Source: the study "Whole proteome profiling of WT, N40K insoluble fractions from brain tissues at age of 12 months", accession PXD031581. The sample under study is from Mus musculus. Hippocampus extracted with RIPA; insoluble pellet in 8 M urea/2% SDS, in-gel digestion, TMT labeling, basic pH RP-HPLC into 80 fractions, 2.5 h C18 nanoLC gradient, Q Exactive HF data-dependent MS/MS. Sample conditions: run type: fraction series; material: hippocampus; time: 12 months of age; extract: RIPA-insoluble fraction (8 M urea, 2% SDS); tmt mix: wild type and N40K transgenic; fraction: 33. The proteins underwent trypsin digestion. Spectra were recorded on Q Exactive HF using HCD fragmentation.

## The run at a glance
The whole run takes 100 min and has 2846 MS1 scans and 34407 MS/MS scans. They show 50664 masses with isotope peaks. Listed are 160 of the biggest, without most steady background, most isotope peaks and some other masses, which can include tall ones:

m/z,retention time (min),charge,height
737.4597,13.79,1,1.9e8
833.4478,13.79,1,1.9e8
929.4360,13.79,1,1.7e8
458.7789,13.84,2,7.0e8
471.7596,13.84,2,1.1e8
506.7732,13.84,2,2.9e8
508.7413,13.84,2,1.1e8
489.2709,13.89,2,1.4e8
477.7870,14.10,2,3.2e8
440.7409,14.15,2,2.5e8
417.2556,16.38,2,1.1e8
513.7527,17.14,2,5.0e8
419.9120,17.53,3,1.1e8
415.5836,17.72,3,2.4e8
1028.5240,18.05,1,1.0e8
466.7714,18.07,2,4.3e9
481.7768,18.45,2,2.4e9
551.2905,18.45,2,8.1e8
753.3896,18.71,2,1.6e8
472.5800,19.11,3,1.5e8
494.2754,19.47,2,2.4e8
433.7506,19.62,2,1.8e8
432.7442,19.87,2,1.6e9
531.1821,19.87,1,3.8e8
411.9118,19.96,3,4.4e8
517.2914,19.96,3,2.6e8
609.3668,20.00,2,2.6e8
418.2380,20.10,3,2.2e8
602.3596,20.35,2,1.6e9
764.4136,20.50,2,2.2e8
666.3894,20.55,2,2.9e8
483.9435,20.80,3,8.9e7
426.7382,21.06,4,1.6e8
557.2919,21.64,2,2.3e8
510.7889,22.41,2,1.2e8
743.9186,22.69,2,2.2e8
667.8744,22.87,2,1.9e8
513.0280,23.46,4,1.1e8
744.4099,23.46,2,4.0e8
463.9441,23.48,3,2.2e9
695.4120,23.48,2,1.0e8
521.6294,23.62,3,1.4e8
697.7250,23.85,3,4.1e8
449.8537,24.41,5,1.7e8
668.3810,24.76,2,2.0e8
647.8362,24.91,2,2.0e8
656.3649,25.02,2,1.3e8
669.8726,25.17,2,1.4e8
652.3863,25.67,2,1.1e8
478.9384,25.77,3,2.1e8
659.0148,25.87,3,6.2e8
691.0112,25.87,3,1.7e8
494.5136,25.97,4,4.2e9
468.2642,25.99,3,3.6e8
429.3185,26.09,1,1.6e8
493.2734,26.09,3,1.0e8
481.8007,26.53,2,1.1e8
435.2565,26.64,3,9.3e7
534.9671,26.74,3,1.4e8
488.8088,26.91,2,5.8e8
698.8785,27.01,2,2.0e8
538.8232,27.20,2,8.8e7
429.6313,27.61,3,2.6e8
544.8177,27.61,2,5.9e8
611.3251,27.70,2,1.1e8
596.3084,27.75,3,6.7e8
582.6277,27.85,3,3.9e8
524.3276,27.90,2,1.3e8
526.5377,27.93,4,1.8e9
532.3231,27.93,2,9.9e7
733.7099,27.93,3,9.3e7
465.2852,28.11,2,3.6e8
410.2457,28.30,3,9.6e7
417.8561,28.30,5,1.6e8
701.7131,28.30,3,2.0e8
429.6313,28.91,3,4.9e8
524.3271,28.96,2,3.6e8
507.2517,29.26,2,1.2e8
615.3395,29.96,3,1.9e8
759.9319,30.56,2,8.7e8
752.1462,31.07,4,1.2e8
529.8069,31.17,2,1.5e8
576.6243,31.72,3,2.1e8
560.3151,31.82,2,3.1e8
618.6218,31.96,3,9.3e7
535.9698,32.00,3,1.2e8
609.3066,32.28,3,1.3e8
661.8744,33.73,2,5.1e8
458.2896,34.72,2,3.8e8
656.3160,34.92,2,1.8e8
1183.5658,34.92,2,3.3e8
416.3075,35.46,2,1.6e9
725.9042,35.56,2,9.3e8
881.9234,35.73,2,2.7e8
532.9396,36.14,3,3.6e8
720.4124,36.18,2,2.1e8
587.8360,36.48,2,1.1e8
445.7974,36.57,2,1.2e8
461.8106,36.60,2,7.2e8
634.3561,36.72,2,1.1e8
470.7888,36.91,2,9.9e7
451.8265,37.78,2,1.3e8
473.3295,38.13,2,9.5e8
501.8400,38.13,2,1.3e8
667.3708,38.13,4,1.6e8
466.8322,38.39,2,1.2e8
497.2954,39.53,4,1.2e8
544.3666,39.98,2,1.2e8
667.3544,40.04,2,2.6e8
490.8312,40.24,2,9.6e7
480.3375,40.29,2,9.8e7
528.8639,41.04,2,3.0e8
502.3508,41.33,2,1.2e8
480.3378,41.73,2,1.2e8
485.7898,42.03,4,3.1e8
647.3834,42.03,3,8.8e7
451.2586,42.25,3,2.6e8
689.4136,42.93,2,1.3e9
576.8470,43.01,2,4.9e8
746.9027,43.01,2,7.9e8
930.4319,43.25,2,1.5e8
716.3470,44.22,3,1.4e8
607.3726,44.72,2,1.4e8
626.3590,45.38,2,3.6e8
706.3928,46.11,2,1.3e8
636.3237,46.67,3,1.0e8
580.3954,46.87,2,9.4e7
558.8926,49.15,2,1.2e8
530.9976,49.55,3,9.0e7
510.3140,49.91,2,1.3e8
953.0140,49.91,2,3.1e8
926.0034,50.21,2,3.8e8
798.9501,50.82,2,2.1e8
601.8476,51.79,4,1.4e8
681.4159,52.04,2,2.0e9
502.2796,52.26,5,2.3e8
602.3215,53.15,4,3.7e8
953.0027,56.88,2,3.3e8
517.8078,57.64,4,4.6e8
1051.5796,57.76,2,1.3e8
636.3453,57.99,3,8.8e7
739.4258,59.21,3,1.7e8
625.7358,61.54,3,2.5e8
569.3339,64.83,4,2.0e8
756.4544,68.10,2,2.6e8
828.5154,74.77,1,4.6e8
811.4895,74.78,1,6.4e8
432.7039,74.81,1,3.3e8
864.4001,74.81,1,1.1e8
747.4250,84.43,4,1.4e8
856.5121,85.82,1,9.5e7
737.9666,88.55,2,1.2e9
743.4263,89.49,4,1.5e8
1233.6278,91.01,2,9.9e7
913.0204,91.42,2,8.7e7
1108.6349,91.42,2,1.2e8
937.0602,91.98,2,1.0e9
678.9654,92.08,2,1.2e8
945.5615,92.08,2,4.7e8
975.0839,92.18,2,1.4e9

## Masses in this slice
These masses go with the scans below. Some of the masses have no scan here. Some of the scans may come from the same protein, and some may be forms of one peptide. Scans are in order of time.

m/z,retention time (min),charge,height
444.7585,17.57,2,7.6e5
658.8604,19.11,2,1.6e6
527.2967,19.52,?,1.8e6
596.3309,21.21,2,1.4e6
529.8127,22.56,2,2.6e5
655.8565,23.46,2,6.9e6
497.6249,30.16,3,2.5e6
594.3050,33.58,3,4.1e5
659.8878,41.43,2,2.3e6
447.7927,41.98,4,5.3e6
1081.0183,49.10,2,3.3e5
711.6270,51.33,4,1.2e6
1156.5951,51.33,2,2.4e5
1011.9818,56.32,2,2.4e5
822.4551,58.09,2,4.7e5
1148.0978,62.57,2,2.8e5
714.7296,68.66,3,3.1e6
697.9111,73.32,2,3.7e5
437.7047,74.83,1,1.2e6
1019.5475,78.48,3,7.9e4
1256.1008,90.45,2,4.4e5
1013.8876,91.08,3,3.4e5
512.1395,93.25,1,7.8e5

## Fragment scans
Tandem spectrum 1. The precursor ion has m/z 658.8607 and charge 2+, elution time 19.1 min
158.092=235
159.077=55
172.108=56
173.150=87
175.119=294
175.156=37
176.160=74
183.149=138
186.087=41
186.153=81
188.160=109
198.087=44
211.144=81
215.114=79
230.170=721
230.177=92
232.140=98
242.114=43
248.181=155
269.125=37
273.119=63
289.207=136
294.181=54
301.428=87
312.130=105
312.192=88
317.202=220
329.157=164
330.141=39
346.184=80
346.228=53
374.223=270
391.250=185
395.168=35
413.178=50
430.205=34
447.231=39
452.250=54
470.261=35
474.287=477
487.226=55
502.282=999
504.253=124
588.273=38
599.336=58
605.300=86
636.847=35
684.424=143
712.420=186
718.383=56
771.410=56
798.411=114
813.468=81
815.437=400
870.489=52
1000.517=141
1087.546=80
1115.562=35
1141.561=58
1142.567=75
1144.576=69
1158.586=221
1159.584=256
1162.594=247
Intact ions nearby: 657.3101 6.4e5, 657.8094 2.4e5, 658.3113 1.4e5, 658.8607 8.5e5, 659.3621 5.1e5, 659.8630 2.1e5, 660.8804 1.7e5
Ranked matches:
* (tmt)-SGQPLTGTNGR: 0.99
Peak annotations:
158.09	y(1)-NH3+
159.08	TG internal
175.12	y(1)+
183.15	PL-CO internal
186.09	GQ internal
211.14	PL internal
215.11	y(2)-NH3+
230.17	tag ion
232.14	y(2)+
273.12	GTN internal
289.21	a(1)+
294.18	PLT-H2O internal
312.19	PLT internal
317.20	b(1)+
329.16	y(3)-NH3+
330.14	GTNG internal
346.18	y(3)+
346.23	a(2)+
374.22	b(2)+
430.21	y(4)-NH3+
447.23	y(4)+
470.26	PLTGT internal
474.29	a(3)+
487.23	y(5)-NH3+
502.28	b(3)+
504.25	y(5)+
588.27	y(6)-NH3+
599.34	b(4)+
605.30	y(6)+
684.42	a(5)+
712.42	b(5)+
718.38	y(7)+
798.41	y(8)-NH3+
813.47	b(6)+
815.44	y(8)+
870.49	b(7)+
1000.52	y(10)+

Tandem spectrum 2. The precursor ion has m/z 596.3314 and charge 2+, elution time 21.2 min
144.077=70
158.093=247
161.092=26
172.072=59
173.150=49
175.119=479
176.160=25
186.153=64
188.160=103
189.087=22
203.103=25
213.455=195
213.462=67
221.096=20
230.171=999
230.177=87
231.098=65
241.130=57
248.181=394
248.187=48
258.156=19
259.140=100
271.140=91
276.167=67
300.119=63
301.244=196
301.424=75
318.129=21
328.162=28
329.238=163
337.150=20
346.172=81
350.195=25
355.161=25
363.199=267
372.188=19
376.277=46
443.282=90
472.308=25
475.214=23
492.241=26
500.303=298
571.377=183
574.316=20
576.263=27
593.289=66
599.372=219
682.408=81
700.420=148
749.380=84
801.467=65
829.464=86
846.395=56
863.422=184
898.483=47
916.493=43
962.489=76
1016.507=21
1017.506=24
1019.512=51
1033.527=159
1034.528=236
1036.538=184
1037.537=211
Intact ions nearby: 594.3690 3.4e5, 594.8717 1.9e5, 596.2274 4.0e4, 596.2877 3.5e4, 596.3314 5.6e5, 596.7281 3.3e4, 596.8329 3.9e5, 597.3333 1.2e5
Ranked matches:
* (tmt)-VNGVTESTR: 0.99
Peak annotations:
144.08	NG-CO internal
158.09	y(1)-NH3+
161.09	ST-CO internal
172.07	NG internal
175.12	y(1)+
189.09	ST internal
203.10	TE-CO internal
230.17	tag ion
231.10	TE internal
258.16	y(2)-H2O+
259.14	y(2)-NH3+
271.14	NGV internal
276.17	y(2)+
300.12	TES-H2O internal
301.24	a(1)+
318.13	TES internal
329.24	b(1)+
346.17	y(3)-NH3+
363.20	y(3)+
372.19	NGVT internal
443.28	b(2)+
472.31	a(3)+
475.21	y(4)-NH3+
492.24	y(4)+
500.30	b(3)+
571.38	a(4)+
576.26	y(5)-NH3+
593.29	y(5)+
599.37	b(4)+
682.41	b(5)-H2O+
700.42	b(5)+
749.38	y(7)+
801.47	a(6)+
829.46	b(6)+
846.40	y(8)-NH3+
863.42	y(8)+
898.48	b(7)-H2O+
916.49	b(7)+

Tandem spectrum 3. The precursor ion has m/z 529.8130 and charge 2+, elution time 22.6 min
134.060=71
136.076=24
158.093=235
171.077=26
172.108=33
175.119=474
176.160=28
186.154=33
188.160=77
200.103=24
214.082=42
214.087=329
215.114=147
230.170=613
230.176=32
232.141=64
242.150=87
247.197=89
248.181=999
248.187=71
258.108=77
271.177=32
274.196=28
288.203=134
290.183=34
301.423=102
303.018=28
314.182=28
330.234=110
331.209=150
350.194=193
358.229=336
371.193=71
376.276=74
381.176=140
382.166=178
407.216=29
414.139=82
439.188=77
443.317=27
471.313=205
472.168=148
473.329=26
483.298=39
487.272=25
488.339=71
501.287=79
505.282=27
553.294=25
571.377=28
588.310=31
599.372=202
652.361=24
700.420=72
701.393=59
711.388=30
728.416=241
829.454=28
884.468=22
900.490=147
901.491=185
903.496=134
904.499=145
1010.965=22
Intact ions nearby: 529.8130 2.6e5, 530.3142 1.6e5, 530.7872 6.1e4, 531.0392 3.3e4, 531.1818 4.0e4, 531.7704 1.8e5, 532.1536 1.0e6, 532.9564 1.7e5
Ranked matches:
* (tmt)-QLQEVGR: 0.99
Peak annotations:
158.09	y(1)-NH3+
175.12	y(1)+
215.11	y(2)-NH3+
230.17	tag ion
232.14	y(2)+
314.18	y(3)-NH3+
330.23	a(1)+
331.21	y(3)+
358.23	b(1)+
371.19	LQE internal
443.32	a(2)+
471.31	b(2)+
571.38	a(3)+
588.31	y(5)+
599.37	b(3)+
700.42	a(4)+
701.39	y(6)+
711.39	b(4)-NH3+
728.42	b(4)+

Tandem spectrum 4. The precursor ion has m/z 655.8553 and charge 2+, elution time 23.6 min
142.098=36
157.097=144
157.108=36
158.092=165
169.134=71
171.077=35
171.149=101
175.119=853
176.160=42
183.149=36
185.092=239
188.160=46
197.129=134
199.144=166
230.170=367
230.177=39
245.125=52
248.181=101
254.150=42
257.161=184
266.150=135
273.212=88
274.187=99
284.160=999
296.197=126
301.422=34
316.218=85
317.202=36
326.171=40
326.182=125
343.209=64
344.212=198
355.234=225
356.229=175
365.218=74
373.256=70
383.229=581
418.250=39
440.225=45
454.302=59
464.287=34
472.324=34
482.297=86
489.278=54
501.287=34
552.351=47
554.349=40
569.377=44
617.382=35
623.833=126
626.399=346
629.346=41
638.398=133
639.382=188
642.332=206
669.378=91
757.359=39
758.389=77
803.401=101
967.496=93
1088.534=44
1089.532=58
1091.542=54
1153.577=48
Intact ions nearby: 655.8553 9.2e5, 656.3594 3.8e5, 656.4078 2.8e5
Ranked matches:
* (tmt)-NPIDQGNPAR: 0.99
Peak annotations:
157.11	y(1)-H2O+
158.09	y(1)-NH3+
175.12	y(1)+
230.17	tag ion
316.22	a(1)+
326.17	PID internal
326.18	y(3)-NH3+
343.21	y(3)+
344.21	b(1)+
440.23	y(4)-NH3+
554.35	b(3)+
642.33	y(6)+
669.38	b(4)+
757.36	y(7)+
967.50	y(9)+

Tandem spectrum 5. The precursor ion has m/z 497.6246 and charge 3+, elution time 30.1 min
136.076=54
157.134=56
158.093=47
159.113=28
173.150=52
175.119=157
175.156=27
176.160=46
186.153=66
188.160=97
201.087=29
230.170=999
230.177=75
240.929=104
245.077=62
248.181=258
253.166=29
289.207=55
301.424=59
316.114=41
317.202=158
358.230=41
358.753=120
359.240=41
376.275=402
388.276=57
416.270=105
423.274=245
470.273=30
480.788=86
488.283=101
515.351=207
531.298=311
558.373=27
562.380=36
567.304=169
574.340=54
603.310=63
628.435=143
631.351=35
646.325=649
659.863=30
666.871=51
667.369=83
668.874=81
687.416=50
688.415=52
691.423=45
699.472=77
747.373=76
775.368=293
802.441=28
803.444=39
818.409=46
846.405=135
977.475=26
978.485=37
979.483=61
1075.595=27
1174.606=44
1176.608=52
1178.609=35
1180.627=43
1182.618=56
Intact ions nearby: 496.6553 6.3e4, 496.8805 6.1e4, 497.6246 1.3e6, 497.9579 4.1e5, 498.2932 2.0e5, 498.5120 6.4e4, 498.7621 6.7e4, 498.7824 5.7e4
Ranked matches:
* (tmt)-SVDDEALRK(tmt): 0.99
Peak annotations:
201.09	EA internal
230.17	tag ion
245.08	DE internal
289.21	a(1)+
316.11	DEA internal
317.20	b(1)+
358.75	y(4)++
376.28	y(1)+
388.28	a(2)+
416.27	b(2)+
423.27	y(5)++
470.27	EALR internal
480.79	y(6)++
515.35	y(2)-NH3+
531.30	b(3)+
628.44	y(3)-NH3+
646.33	b(4)+
699.47	y(4)-NH3+
747.37	a(5)+
775.37	b(5)+
818.41	a(6)+
846.41	b(6)+
1075.60	y(7)+

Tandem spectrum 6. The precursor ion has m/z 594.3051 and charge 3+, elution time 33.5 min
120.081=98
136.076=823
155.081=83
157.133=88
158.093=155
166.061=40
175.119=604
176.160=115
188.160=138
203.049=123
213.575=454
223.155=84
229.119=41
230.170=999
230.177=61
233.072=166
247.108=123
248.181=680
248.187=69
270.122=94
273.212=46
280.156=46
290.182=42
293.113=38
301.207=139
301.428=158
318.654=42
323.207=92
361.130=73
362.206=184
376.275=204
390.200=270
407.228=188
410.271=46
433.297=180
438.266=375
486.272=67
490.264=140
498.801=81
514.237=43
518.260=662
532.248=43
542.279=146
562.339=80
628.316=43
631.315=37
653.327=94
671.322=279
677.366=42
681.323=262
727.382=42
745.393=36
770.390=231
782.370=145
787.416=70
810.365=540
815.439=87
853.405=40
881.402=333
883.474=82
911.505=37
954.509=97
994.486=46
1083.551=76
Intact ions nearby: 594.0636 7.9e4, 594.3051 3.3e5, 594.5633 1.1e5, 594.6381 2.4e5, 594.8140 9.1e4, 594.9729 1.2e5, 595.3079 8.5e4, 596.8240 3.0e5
Ranked matches:
* (tmt)-C(cam)QYEALVENNRR: 0.99
Peak annotations:
136.08	imm Y
158.09	y(1)-NH3+
175.12	y(1)+
229.12	VE internal
230.17	tag ion
280.16	y(4)++
293.11	YE internal
362.21	a(1)+
390.20	b(1)+
486.27	y(8)++
490.26	a(2)+
514.24	ENNR internal
518.26	b(2)+
542.28	y(4)-NH3+
653.33	a(3)+
671.32	y(5)-NH3+
681.32	b(3)+
770.39	y(6)-NH3+
782.37	a(4)+
787.42	y(6)+
810.37	b(4)+
853.41	a(5)+
881.40	b(5)+
883.47	y(7)-NH3+
954.51	y(8)-NH3+
994.49	b(6)+
1083.55	y(9)-NH3+

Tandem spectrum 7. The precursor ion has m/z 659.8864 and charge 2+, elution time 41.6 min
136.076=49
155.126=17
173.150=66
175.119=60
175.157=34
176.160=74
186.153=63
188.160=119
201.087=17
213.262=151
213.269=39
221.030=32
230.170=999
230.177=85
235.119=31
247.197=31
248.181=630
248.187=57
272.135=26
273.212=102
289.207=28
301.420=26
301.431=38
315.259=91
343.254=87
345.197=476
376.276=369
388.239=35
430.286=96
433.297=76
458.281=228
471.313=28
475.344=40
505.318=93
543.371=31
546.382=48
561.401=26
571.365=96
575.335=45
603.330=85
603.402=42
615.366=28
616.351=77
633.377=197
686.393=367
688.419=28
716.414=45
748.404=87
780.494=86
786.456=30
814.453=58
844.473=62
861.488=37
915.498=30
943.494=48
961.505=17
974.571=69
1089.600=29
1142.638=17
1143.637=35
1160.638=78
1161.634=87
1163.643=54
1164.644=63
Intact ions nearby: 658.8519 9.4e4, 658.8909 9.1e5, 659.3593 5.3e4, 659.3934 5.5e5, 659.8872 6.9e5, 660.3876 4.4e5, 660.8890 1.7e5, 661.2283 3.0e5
Ranked matches:
* (tmt)-DLLDQEK(tmt): 0.99
Peak annotations:
230.17	tag ion
345.20	b(1)+
376.28	y(1)+
430.29	a(2)+
458.28	b(2)+
505.32	y(2)+
543.37	a(3)+
571.37	b(3)+
615.37	y(3)-H2O+
616.35	y(3)-NH3+
633.38	y(3)+
686.39	b(4)+
748.40	y(4)+
786.46	a(5)+
814.45	b(5)+
861.49	y(5)+
915.50	a(6)+
943.49	b(6)+
974.57	y(6)+

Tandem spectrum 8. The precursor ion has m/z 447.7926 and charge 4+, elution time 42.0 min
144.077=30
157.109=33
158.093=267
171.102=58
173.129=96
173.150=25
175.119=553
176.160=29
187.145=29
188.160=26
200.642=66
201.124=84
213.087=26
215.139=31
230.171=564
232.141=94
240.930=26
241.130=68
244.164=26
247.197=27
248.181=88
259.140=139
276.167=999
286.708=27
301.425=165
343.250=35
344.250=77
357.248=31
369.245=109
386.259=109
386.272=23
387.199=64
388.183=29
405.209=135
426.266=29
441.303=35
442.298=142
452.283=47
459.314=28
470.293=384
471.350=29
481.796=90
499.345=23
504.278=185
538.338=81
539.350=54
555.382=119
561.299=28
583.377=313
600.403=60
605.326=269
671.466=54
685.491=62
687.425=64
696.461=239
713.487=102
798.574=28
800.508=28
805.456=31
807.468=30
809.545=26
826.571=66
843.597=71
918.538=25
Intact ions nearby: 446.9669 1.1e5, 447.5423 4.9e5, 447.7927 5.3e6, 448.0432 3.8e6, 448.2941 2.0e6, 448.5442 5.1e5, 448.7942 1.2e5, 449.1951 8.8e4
Ranked matches:
* (tmt)-RTLLIK(tmt)TVETR: 0.99
Peak annotations:
157.11	y(1)-H2O+
158.09	y(1)-NH3+
173.13	TV-CO internal
175.12	y(1)+
187.15	TL-CO internal
201.12	TV internal
215.14	TL internal
230.17	tag ion
244.16	b(2)++
259.14	y(2)-NH3+
276.17	y(2)+
357.25	b(4)++
386.27	b(1)+
387.20	y(3)-H2O+
388.18	y(3)-NH3+
405.21	y(3)+
441.30	K(tmt)T-H2O internal
459.31	K(tmt)T internal
470.29	b(2)-NH3+
471.35	IK(tmt) internal
481.80	y(6)++
504.28	y(4)+
538.34	y(7)++
583.38	b(3)-NH3+
600.40	b(3)+
605.33	y(5)+
671.47	IK(tmt)TV internal
685.49	a(4)+
687.43	K(tmt)TVE internal
696.46	b(4)-NH3+
713.49	b(4)+
798.57	a(5)+
809.55	b(5)-NH3+
826.57	b(5)+

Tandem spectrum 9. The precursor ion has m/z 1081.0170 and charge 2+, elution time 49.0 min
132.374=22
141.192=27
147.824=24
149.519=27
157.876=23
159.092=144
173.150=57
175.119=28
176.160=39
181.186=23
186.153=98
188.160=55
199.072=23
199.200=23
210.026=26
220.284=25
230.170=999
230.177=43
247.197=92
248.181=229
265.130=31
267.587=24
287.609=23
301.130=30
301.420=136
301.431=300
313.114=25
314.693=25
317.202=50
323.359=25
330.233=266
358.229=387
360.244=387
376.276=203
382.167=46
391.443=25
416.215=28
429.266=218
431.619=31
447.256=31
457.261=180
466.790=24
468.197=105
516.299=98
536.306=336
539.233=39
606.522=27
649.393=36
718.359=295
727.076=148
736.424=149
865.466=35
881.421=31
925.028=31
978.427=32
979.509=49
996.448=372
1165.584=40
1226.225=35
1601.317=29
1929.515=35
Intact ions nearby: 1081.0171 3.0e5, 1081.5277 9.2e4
Ranked matches:
* (tmt)-QASSDYDWNESIC(cam)K(tmt): 0.99
Peak annotations:
159.09	imm W
230.17	tag ion
301.13	WN internal
330.23	a(1)+
358.23	b(1)+
376.28	y(1)+
429.27	b(2)+
516.30	b(3)+
536.31	y(2)+
649.39	y(3)+
718.36	b(5)+
736.42	y(4)+
865.47	y(5)+
881.42	b(6)+
979.51	y(6)+
996.45	b(7)+
1165.58	y(7)+

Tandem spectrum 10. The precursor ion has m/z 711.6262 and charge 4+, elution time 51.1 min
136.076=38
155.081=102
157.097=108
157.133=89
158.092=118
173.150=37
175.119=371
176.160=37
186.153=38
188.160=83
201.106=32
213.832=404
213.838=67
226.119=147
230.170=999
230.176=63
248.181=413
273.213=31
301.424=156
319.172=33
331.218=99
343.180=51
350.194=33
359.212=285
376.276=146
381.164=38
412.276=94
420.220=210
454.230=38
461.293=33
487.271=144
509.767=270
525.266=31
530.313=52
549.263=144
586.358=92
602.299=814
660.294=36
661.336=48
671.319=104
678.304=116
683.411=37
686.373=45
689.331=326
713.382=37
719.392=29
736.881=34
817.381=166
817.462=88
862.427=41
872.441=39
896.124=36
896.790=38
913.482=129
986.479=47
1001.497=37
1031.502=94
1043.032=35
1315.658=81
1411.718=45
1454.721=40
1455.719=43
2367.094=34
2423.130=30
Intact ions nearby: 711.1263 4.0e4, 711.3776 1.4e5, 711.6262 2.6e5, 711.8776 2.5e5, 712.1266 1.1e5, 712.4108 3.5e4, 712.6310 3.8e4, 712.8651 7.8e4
Ranked matches:
* (tmt)-EQDSPPMK(tmt)PGALDAIREETGSR via the M+1 peak: 0.99
Peak annotations:
155.08	PG internal
158.09	y(1)-NH3+
175.12	y(1)+
226.12	PGA internal
230.17	tag ion
319.17	y(3)+
331.22	a(1)+
359.21	b(1)+
420.22	y(4)+
454.23	PGALD internal
487.27	b(2)+
509.77	y(9)++
525.27	PGALDA internal
549.26	y(5)+
586.36	PMK(tmt) internal
602.30	b(3)+
660.29	y(6)-H2O+
661.34	a(4)+
671.32	b(4)-H2O+
678.30	y(6)+
683.41	PPMK(tmt) internal
686.37	b(8)++
689.33	b(4)+
817.38	y(7)-NH3+
1001.50	y(9)-NH3+
1454.72	y(14)-NH3+
1455.72	y(14)-NH3+ M+1

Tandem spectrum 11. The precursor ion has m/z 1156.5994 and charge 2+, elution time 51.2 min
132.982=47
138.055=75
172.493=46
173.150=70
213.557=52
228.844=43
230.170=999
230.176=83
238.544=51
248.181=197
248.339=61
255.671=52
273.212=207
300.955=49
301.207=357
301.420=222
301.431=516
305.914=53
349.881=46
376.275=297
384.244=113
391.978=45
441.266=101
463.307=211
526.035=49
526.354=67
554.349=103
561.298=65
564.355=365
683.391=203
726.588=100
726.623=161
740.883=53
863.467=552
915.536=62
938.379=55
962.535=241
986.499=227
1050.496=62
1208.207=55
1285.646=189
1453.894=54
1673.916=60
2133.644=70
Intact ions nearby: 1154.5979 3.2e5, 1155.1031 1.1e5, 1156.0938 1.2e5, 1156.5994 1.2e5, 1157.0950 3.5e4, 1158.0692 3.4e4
Ranked matches:
* (tmt)-AM(ox)GIETSDIADVPSDTSK(tmt) via the M+1 peak: 0.85
Peak annotations:
230.17	tag ion
273.21	a(1)+
301.21	b(1)+
376.28	y(1)+
384.24	b(2)-CH4SO+
441.27	b(3)-CH4SO+
463.31	y(2)+
554.35	b(4)-CH4SO+
564.36	y(3)+
683.39	b(5)-CH4SO+
863.47	y(6)+
962.54	y(7)+
986.50	b(8)-CH4SO+
1050.50	b(8)+
1285.65	b(11)-CH4SO+

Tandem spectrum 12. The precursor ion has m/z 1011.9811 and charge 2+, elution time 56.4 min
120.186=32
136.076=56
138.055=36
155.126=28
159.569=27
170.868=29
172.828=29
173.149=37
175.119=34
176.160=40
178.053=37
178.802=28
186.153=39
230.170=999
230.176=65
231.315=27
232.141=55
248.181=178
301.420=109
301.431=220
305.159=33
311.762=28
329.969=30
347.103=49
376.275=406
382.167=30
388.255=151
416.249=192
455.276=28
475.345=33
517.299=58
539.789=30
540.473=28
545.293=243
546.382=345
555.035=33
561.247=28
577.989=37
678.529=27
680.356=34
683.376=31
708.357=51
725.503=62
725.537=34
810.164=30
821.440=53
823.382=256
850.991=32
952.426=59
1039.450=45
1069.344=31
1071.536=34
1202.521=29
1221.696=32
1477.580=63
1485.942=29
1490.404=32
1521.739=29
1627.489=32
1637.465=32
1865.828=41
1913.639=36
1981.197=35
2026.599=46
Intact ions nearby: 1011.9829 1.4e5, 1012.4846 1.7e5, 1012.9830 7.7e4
Ranked matches:
* (tmt)-WEYDESYC(cam)DAVK(tmt): 0.99
Peak annotations:
136.08	imm Y
230.17	tag ion
347.10	C(cam)DA internal
376.28	y(1)+
388.26	a(1)+
416.25	b(1)+
475.35	y(2)+
517.30	a(2)+
545.29	b(2)+
546.38	y(3)+
680.36	a(3)+
708.36	b(3)+
821.44	y(5)+
823.38	b(4)+
952.43	b(5)+
1039.45	b(6)+
1071.54	y(7)+
1202.52	b(7)+
1477.58	b(9)+

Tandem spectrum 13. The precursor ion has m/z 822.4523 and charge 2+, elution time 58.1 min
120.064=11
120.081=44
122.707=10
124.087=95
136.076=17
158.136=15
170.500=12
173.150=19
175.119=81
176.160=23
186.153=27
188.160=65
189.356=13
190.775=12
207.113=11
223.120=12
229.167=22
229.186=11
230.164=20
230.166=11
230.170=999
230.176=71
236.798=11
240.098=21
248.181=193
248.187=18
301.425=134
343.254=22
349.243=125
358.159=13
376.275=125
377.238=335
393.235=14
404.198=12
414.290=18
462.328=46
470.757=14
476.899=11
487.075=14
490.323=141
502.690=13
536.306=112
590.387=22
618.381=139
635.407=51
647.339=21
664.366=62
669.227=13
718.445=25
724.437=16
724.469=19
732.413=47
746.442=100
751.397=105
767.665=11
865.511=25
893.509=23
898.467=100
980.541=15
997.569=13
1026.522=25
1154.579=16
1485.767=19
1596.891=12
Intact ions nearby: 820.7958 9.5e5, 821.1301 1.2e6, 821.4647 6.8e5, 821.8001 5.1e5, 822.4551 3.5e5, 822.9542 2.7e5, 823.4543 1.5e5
Ranked matches:
* (tmt)-FIQQFSQC(cam)K(tmt): 0.99
Peak annotations:
120.08	imm F
230.17	tag ion
349.24	a(1)+
376.28	y(1)+
377.24	b(1)+
462.33	a(2)+
490.32	b(2)+
536.31	y(2)+
590.39	a(3)+
618.38	b(3)+
647.34	y(3)-NH3+
664.37	y(3)+
718.45	a(4)+
746.44	b(4)+
751.40	y(4)+
865.51	a(5)+
893.51	b(5)+
898.47	y(5)+
980.54	b(6)+
1026.52	y(6)+
1154.58	y(7)+

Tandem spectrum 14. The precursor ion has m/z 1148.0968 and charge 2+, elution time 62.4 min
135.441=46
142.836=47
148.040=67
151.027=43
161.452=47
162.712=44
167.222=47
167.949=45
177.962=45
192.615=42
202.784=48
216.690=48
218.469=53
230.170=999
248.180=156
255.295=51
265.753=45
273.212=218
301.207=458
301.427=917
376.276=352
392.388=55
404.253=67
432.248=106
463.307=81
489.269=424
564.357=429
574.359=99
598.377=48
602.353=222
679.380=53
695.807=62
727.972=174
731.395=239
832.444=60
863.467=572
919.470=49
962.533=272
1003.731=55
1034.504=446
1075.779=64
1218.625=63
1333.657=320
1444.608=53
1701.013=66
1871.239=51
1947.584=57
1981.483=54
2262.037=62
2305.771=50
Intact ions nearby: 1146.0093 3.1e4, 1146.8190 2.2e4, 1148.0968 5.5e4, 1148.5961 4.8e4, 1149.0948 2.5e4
Ranked matches:
* (tmt)-AMGIETSDIADVPSDTSK(tmt): 0.99
Peak annotations:
230.17	tag ion
273.21	a(1)+
301.21	b(1)+
376.28	y(1)+
404.25	a(2)+
432.25	b(2)+
463.31	y(2)+
489.27	b(3)+
564.36	y(3)+
574.36	a(4)+
602.35	b(4)+
679.38	y(4)+
731.40	b(5)+
832.44	b(6)+
863.47	y(6)+
919.47	b(7)+
962.53	y(7)+
1034.50	b(8)+
1218.63	b(10)+
1333.66	b(11)+

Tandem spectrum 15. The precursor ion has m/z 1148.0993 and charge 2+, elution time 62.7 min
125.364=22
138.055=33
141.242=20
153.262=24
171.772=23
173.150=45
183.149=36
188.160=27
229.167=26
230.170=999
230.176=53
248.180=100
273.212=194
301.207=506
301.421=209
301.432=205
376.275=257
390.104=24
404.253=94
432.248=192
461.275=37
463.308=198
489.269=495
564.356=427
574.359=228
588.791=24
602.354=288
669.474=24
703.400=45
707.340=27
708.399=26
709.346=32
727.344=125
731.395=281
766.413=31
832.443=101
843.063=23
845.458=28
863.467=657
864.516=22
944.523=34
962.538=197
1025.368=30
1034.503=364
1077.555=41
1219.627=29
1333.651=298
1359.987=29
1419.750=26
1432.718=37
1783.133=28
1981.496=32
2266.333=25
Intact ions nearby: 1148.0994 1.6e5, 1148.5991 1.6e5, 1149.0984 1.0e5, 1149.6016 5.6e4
The same precursor as scan 14 and at about the same time. Recurring here: that scan's b(6)+, b(8)+, b(11)+, y(1)+, y(2)+, y(3)+, y(6)+ and y(7)+.
Ranked matches:
* (tmt)-AMGIETSDIADVPSDTSK(tmt): 0.99
Peak annotations:
230.17	tag ion
273.21	a(1)+
301.21	b(1)+
376.28	y(1)+
404.25	a(2)+
432.25	b(2)+
461.28	a(3)+
463.31	y(2)+
489.27	b(3)+
564.36	y(3)+
574.36	a(4)+
602.35	b(4)+
703.40	a(5)+
731.40	b(5)+
766.41	y(5)+
832.44	b(6)+
845.46	y(6)-H2O+
863.47	y(6)+
944.52	y(7)-H2O+
962.54	y(7)+
1034.50	b(8)+
1077.56	y(8)+
1333.65	b(11)+
1432.72	b(12)+

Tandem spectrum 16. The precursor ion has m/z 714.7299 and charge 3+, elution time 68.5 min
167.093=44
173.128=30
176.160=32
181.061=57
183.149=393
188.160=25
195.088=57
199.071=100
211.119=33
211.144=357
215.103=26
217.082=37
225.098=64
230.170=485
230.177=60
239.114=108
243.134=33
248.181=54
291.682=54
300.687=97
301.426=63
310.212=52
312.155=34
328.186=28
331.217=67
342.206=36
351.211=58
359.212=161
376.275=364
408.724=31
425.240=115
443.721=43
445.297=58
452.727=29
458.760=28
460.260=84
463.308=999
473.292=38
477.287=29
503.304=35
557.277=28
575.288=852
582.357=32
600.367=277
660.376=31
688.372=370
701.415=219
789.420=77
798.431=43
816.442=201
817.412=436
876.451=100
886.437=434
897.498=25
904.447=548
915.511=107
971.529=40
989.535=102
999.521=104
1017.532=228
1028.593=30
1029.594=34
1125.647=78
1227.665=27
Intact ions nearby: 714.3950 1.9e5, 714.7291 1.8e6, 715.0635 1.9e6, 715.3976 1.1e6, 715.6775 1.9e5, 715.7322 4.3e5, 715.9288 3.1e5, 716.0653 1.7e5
Ranked matches:
* (tmt)-ETN(deam)LESLPLVDTHSK(tmt): 0.99
Peak annotations:
183.15	LP-CO internal
199.07	TN(deam)-H2O internal
211.12	TH-CO internal
211.14	LP internal
215.10	VD internal
217.08	TN(deam) internal
225.10	HS internal
230.17	tag ion
239.11	TH internal
243.13	LE internal
291.68	y(3)-H2O++
300.69	y(3)++
310.21	PLV internal
328.19	LVD internal
331.22	a(1)+
342.21	y(4)-H2O++
351.21	y(4)++
359.21	b(1)+
376.28	y(1)+
408.72	y(5)++
425.24	PLVD internal
445.30	y(2)-H2O+
460.26	b(2)+
463.31	y(2)+
557.28	b(3)-H2O+
575.29	b(3)+
582.36	y(3)-H2O+
600.37	y(3)+
660.38	a(4)+
688.37	b(4)+
701.42	y(4)+
789.42	a(5)+
798.43	y(5)-H2O+
816.44	y(5)+
817.41	b(5)+
876.45	a(6)+
886.44	b(6)-H2O+
897.50	y(6)-H2O+
904.45	b(6)+
915.51	y(6)+
989.54	a(7)+
999.52	b(7)-H2O+
1017.53	b(7)+
1028.59	y(7)+
1029.59	y(7)+ M+1
1125.65	y(8)+
1227.67	b(9)+

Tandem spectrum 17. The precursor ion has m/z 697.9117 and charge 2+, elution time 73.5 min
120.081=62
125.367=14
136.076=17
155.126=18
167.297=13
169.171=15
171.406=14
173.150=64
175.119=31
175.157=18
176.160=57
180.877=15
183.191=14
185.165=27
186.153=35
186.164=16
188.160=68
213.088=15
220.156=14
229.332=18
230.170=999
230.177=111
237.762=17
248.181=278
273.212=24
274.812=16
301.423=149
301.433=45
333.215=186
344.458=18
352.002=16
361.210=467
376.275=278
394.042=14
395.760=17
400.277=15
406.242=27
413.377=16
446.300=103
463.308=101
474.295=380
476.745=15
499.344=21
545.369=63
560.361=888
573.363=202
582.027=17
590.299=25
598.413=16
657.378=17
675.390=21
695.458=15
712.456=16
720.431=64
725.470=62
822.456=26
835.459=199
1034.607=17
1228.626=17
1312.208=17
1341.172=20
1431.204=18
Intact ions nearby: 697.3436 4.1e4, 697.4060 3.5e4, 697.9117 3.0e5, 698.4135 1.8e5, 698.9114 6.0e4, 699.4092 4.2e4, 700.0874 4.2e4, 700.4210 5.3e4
Ranked matches:
* (tmt)-MLVFDPSK(tmt): 0.99
Peak annotations:
120.08	imm F
213.09	DP internal
230.17	tag ion
333.22	a(1)+
361.21	b(1)+
376.28	y(1)+
446.30	a(2)+
463.31	y(2)+
474.30	b(2)+
545.37	a(3)+
560.36	y(3)+
573.36	b(3)+
657.38	y(4)-H2O+
675.39	y(4)+
720.43	b(4)+
822.46	y(5)+
835.46	b(5)+
1034.61	y(7)+

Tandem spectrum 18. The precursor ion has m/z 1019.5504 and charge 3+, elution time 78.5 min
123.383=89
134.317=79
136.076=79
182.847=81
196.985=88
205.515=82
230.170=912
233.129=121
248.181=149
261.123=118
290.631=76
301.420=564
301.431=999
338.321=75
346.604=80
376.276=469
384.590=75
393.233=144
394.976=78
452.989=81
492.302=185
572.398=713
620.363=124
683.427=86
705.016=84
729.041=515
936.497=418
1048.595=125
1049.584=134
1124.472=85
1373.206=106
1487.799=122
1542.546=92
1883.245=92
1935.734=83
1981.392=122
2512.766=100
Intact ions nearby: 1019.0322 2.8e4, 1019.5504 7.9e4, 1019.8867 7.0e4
Ranked matches:
* (tmt)-YVGATTNIHPYLSTM(ox)INYAQPVK(tmt) via the M+1 peak: 0.65
* (tmt)-YVGATTNIHP(ox)YLSTMINYAQPVK(tmt) via the M+1 peak: 0.20
These differ only in where the modification sits.
Peak annotations, taking the likeliest candidate:
136.08	imm Y
230.17	tag ion
376.28	y(1)+
393.23	b(1)+
492.30	b(2)+
572.40	y(3)+
620.36	b(4)+
683.43	y(4)-NH3+
936.50	b(7)+
1048.60	y(7)+
1049.58	b(8)+

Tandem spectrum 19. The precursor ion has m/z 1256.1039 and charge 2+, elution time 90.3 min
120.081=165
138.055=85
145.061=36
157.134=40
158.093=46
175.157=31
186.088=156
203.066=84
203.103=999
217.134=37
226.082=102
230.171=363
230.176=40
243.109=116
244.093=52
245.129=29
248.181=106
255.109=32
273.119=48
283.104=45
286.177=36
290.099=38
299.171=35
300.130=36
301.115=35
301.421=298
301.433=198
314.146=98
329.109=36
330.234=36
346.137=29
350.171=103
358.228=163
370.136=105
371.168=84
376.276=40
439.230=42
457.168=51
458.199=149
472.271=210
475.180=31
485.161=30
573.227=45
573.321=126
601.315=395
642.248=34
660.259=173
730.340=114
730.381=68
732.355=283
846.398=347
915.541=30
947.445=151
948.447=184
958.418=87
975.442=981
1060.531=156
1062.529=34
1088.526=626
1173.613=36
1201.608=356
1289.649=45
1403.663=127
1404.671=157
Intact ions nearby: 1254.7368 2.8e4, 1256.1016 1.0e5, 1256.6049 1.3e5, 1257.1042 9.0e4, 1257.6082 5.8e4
Ranked matches:
* (tmt)-QNEMNELISDSGQNAITSFPS: 0.99
Peak annotations:
120.08	imm F
145.06	SG internal
158.09	GQ-CO internal
186.09	GQ internal
203.07	SD internal
203.10	y(2)+
217.13	FP-CO internal
226.08	NE-H2O internal
230.17	tag ion
243.11	QN internal
244.09	NE internal
245.13	FP internal
255.11	SGQ-H2O internal
273.12	SGQ internal
286.18	AIT internal
290.10	SDS internal
299.17	NAI internal
300.13	GQN internal
314.15	QNA internal
330.23	a(1)+
350.17	y(3)+
358.23	b(1)+
371.17	GQNA internal
472.27	b(2)+
573.32	a(3)+
601.32	b(3)+
732.36	b(4)+
846.40	b(5)+
947.45	y(9)-NH3+
958.42	b(6)-NH3+
975.44	b(6)+
1060.53	a(7)+
1088.53	b(7)+
1173.61	a(8)+
1201.61	b(8)+
1403.66	b(10)+
1404.67	b(10)+ M+1

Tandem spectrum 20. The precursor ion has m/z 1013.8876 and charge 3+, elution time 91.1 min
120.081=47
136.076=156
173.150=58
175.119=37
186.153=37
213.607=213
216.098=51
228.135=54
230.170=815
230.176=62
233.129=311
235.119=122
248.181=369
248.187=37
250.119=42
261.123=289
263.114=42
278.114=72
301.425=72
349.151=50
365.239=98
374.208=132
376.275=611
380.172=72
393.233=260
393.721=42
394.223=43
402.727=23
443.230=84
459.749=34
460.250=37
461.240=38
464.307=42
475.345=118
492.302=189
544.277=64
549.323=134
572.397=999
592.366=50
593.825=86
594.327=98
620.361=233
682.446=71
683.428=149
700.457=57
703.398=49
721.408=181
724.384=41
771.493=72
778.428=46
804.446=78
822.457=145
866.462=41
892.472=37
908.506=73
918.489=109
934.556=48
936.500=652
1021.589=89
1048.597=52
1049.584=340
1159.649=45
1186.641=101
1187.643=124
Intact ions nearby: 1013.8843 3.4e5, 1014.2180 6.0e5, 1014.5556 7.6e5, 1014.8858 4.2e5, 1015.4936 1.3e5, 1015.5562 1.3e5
Ranked matches:
* (tmt)-YVGATTNIHPYLSTMINYAQPVK(tmt): 0.99
Peak annotations:
136.08	imm Y
216.10	TN internal
228.14	NI internal
230.17	tag ion
233.13	PY-CO internal
235.12	HP internal
250.12	NY-CO internal
261.12	PY internal
278.11	NY internal
349.15	NYA internal
365.24	a(1)+
374.21	PYL internal
376.28	y(1)+
393.23	b(1)+
461.24	PYLS internal
464.31	a(2)+
475.35	y(2)+
492.30	b(2)+
549.32	b(3)+
572.40	y(3)+
592.37	a(4)+
593.83	b(9)++
594.33	b(9)++ M+1
620.36	b(4)+
682.45	y(4)-H2O+
683.43	y(4)-NH3+
700.46	y(4)+
703.40	b(5)-H2O+
721.41	b(5)+
771.49	y(5)+
804.45	b(6)-H2O+
822.46	b(6)+
908.51	a(7)+
918.49	b(7)-H2O+
934.56	y(6)+
936.50	b(7)+
1021.59	a(8)+
1048.60	y(7)+
1049.58	b(8)+
1186.64	b(9)+
1187.64	b(9)+ M+1

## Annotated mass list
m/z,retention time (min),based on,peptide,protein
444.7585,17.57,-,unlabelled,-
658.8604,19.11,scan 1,(tmt)-SGQPLTGTNGR,Mtmr9
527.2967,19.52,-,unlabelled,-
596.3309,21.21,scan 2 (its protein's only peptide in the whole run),(tmt)-VNGVTESTR,Phlpp1 (rests on one peptide)
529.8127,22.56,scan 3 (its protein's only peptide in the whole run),(tmt)-QLQEVGR,Dok7 (rests on one peptide)
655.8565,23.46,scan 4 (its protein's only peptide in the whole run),(tmt)-NPIDQGNPAR,Cnih2 (rests on one peptide)
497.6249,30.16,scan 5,(tmt)-SVDDEALRK(tmt),Mtmr9
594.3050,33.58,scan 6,(tmt)-C(cam)QYEALVENNRR,-
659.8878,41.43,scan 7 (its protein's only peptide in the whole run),(tmt)-DLLDQEK(tmt),Ppp4r4 (rests on one peptide)
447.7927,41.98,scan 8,(tmt)-RTLLIK(tmt)TVETR,Vim
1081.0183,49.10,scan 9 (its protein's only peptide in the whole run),(tmt)-QASSDYDWNESIC(cam)K(tmt),Gpr162 (rests on one peptide)
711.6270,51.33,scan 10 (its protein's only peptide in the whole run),(tmt)-EQDSPPMK(tmt)PGALDAIREETGSR via the M+1 peak,Rtn1 (rests on one peptide)
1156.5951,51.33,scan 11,(tmt)-AM(ox)GIETSDIADVPSDTSK(tmt) via the M+1 peak,Plcb4
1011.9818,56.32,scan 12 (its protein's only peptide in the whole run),(tmt)-WEYDESYC(cam)DAVK(tmt),Fam20b (rests on one peptide)
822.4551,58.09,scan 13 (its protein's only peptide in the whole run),(tmt)-FIQQFSQC(cam)K(tmt),Jak2 (rests on one peptide)
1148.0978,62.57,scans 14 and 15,(tmt)-AMGIETSDIADVPSDTSK(tmt),Plcb4
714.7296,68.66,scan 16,(tmt)-ETN(deam)LESLPLVDTHSK(tmt),Vim
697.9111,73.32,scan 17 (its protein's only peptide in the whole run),(tmt)-MLVFDPSK(tmt),Nlk (rests on one peptide)
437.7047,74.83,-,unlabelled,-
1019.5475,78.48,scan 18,(tmt)-YVGATTNIHPYLSTM(ox)INYAQPVK(tmt) via the M+1 peak (site uncertain),Plcb4
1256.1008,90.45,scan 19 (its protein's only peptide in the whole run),(tmt)-QNEMNELISDSGQNAITSFPS,Gjb6 (rests on one peptide)
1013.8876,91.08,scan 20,(tmt)-YVGATTNIHPYLSTMINYAQPVK(tmt),Plcb4
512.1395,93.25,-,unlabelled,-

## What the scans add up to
- Scans 1 and 5: 2 peptides of Myotubularin-related protein 9 (Mtmr9, Q9Z2D0). These scans cover residues 167-175 and 202-212 of its 545 residues.
- Scans 8 and 16: 2 peptides of Vimentin (Vim, P20152). These scans cover residues 425-450 of its 466 residues.
- Scans 11, 14, 15, 18 and 20: 2 peptides of 1-phosphatidylinositol 4,5-bisphosphate phosphodiesterase (Plcb4, Q91UZ1). These scans cover residues 554-576 and 854-871 of its 1175 residues.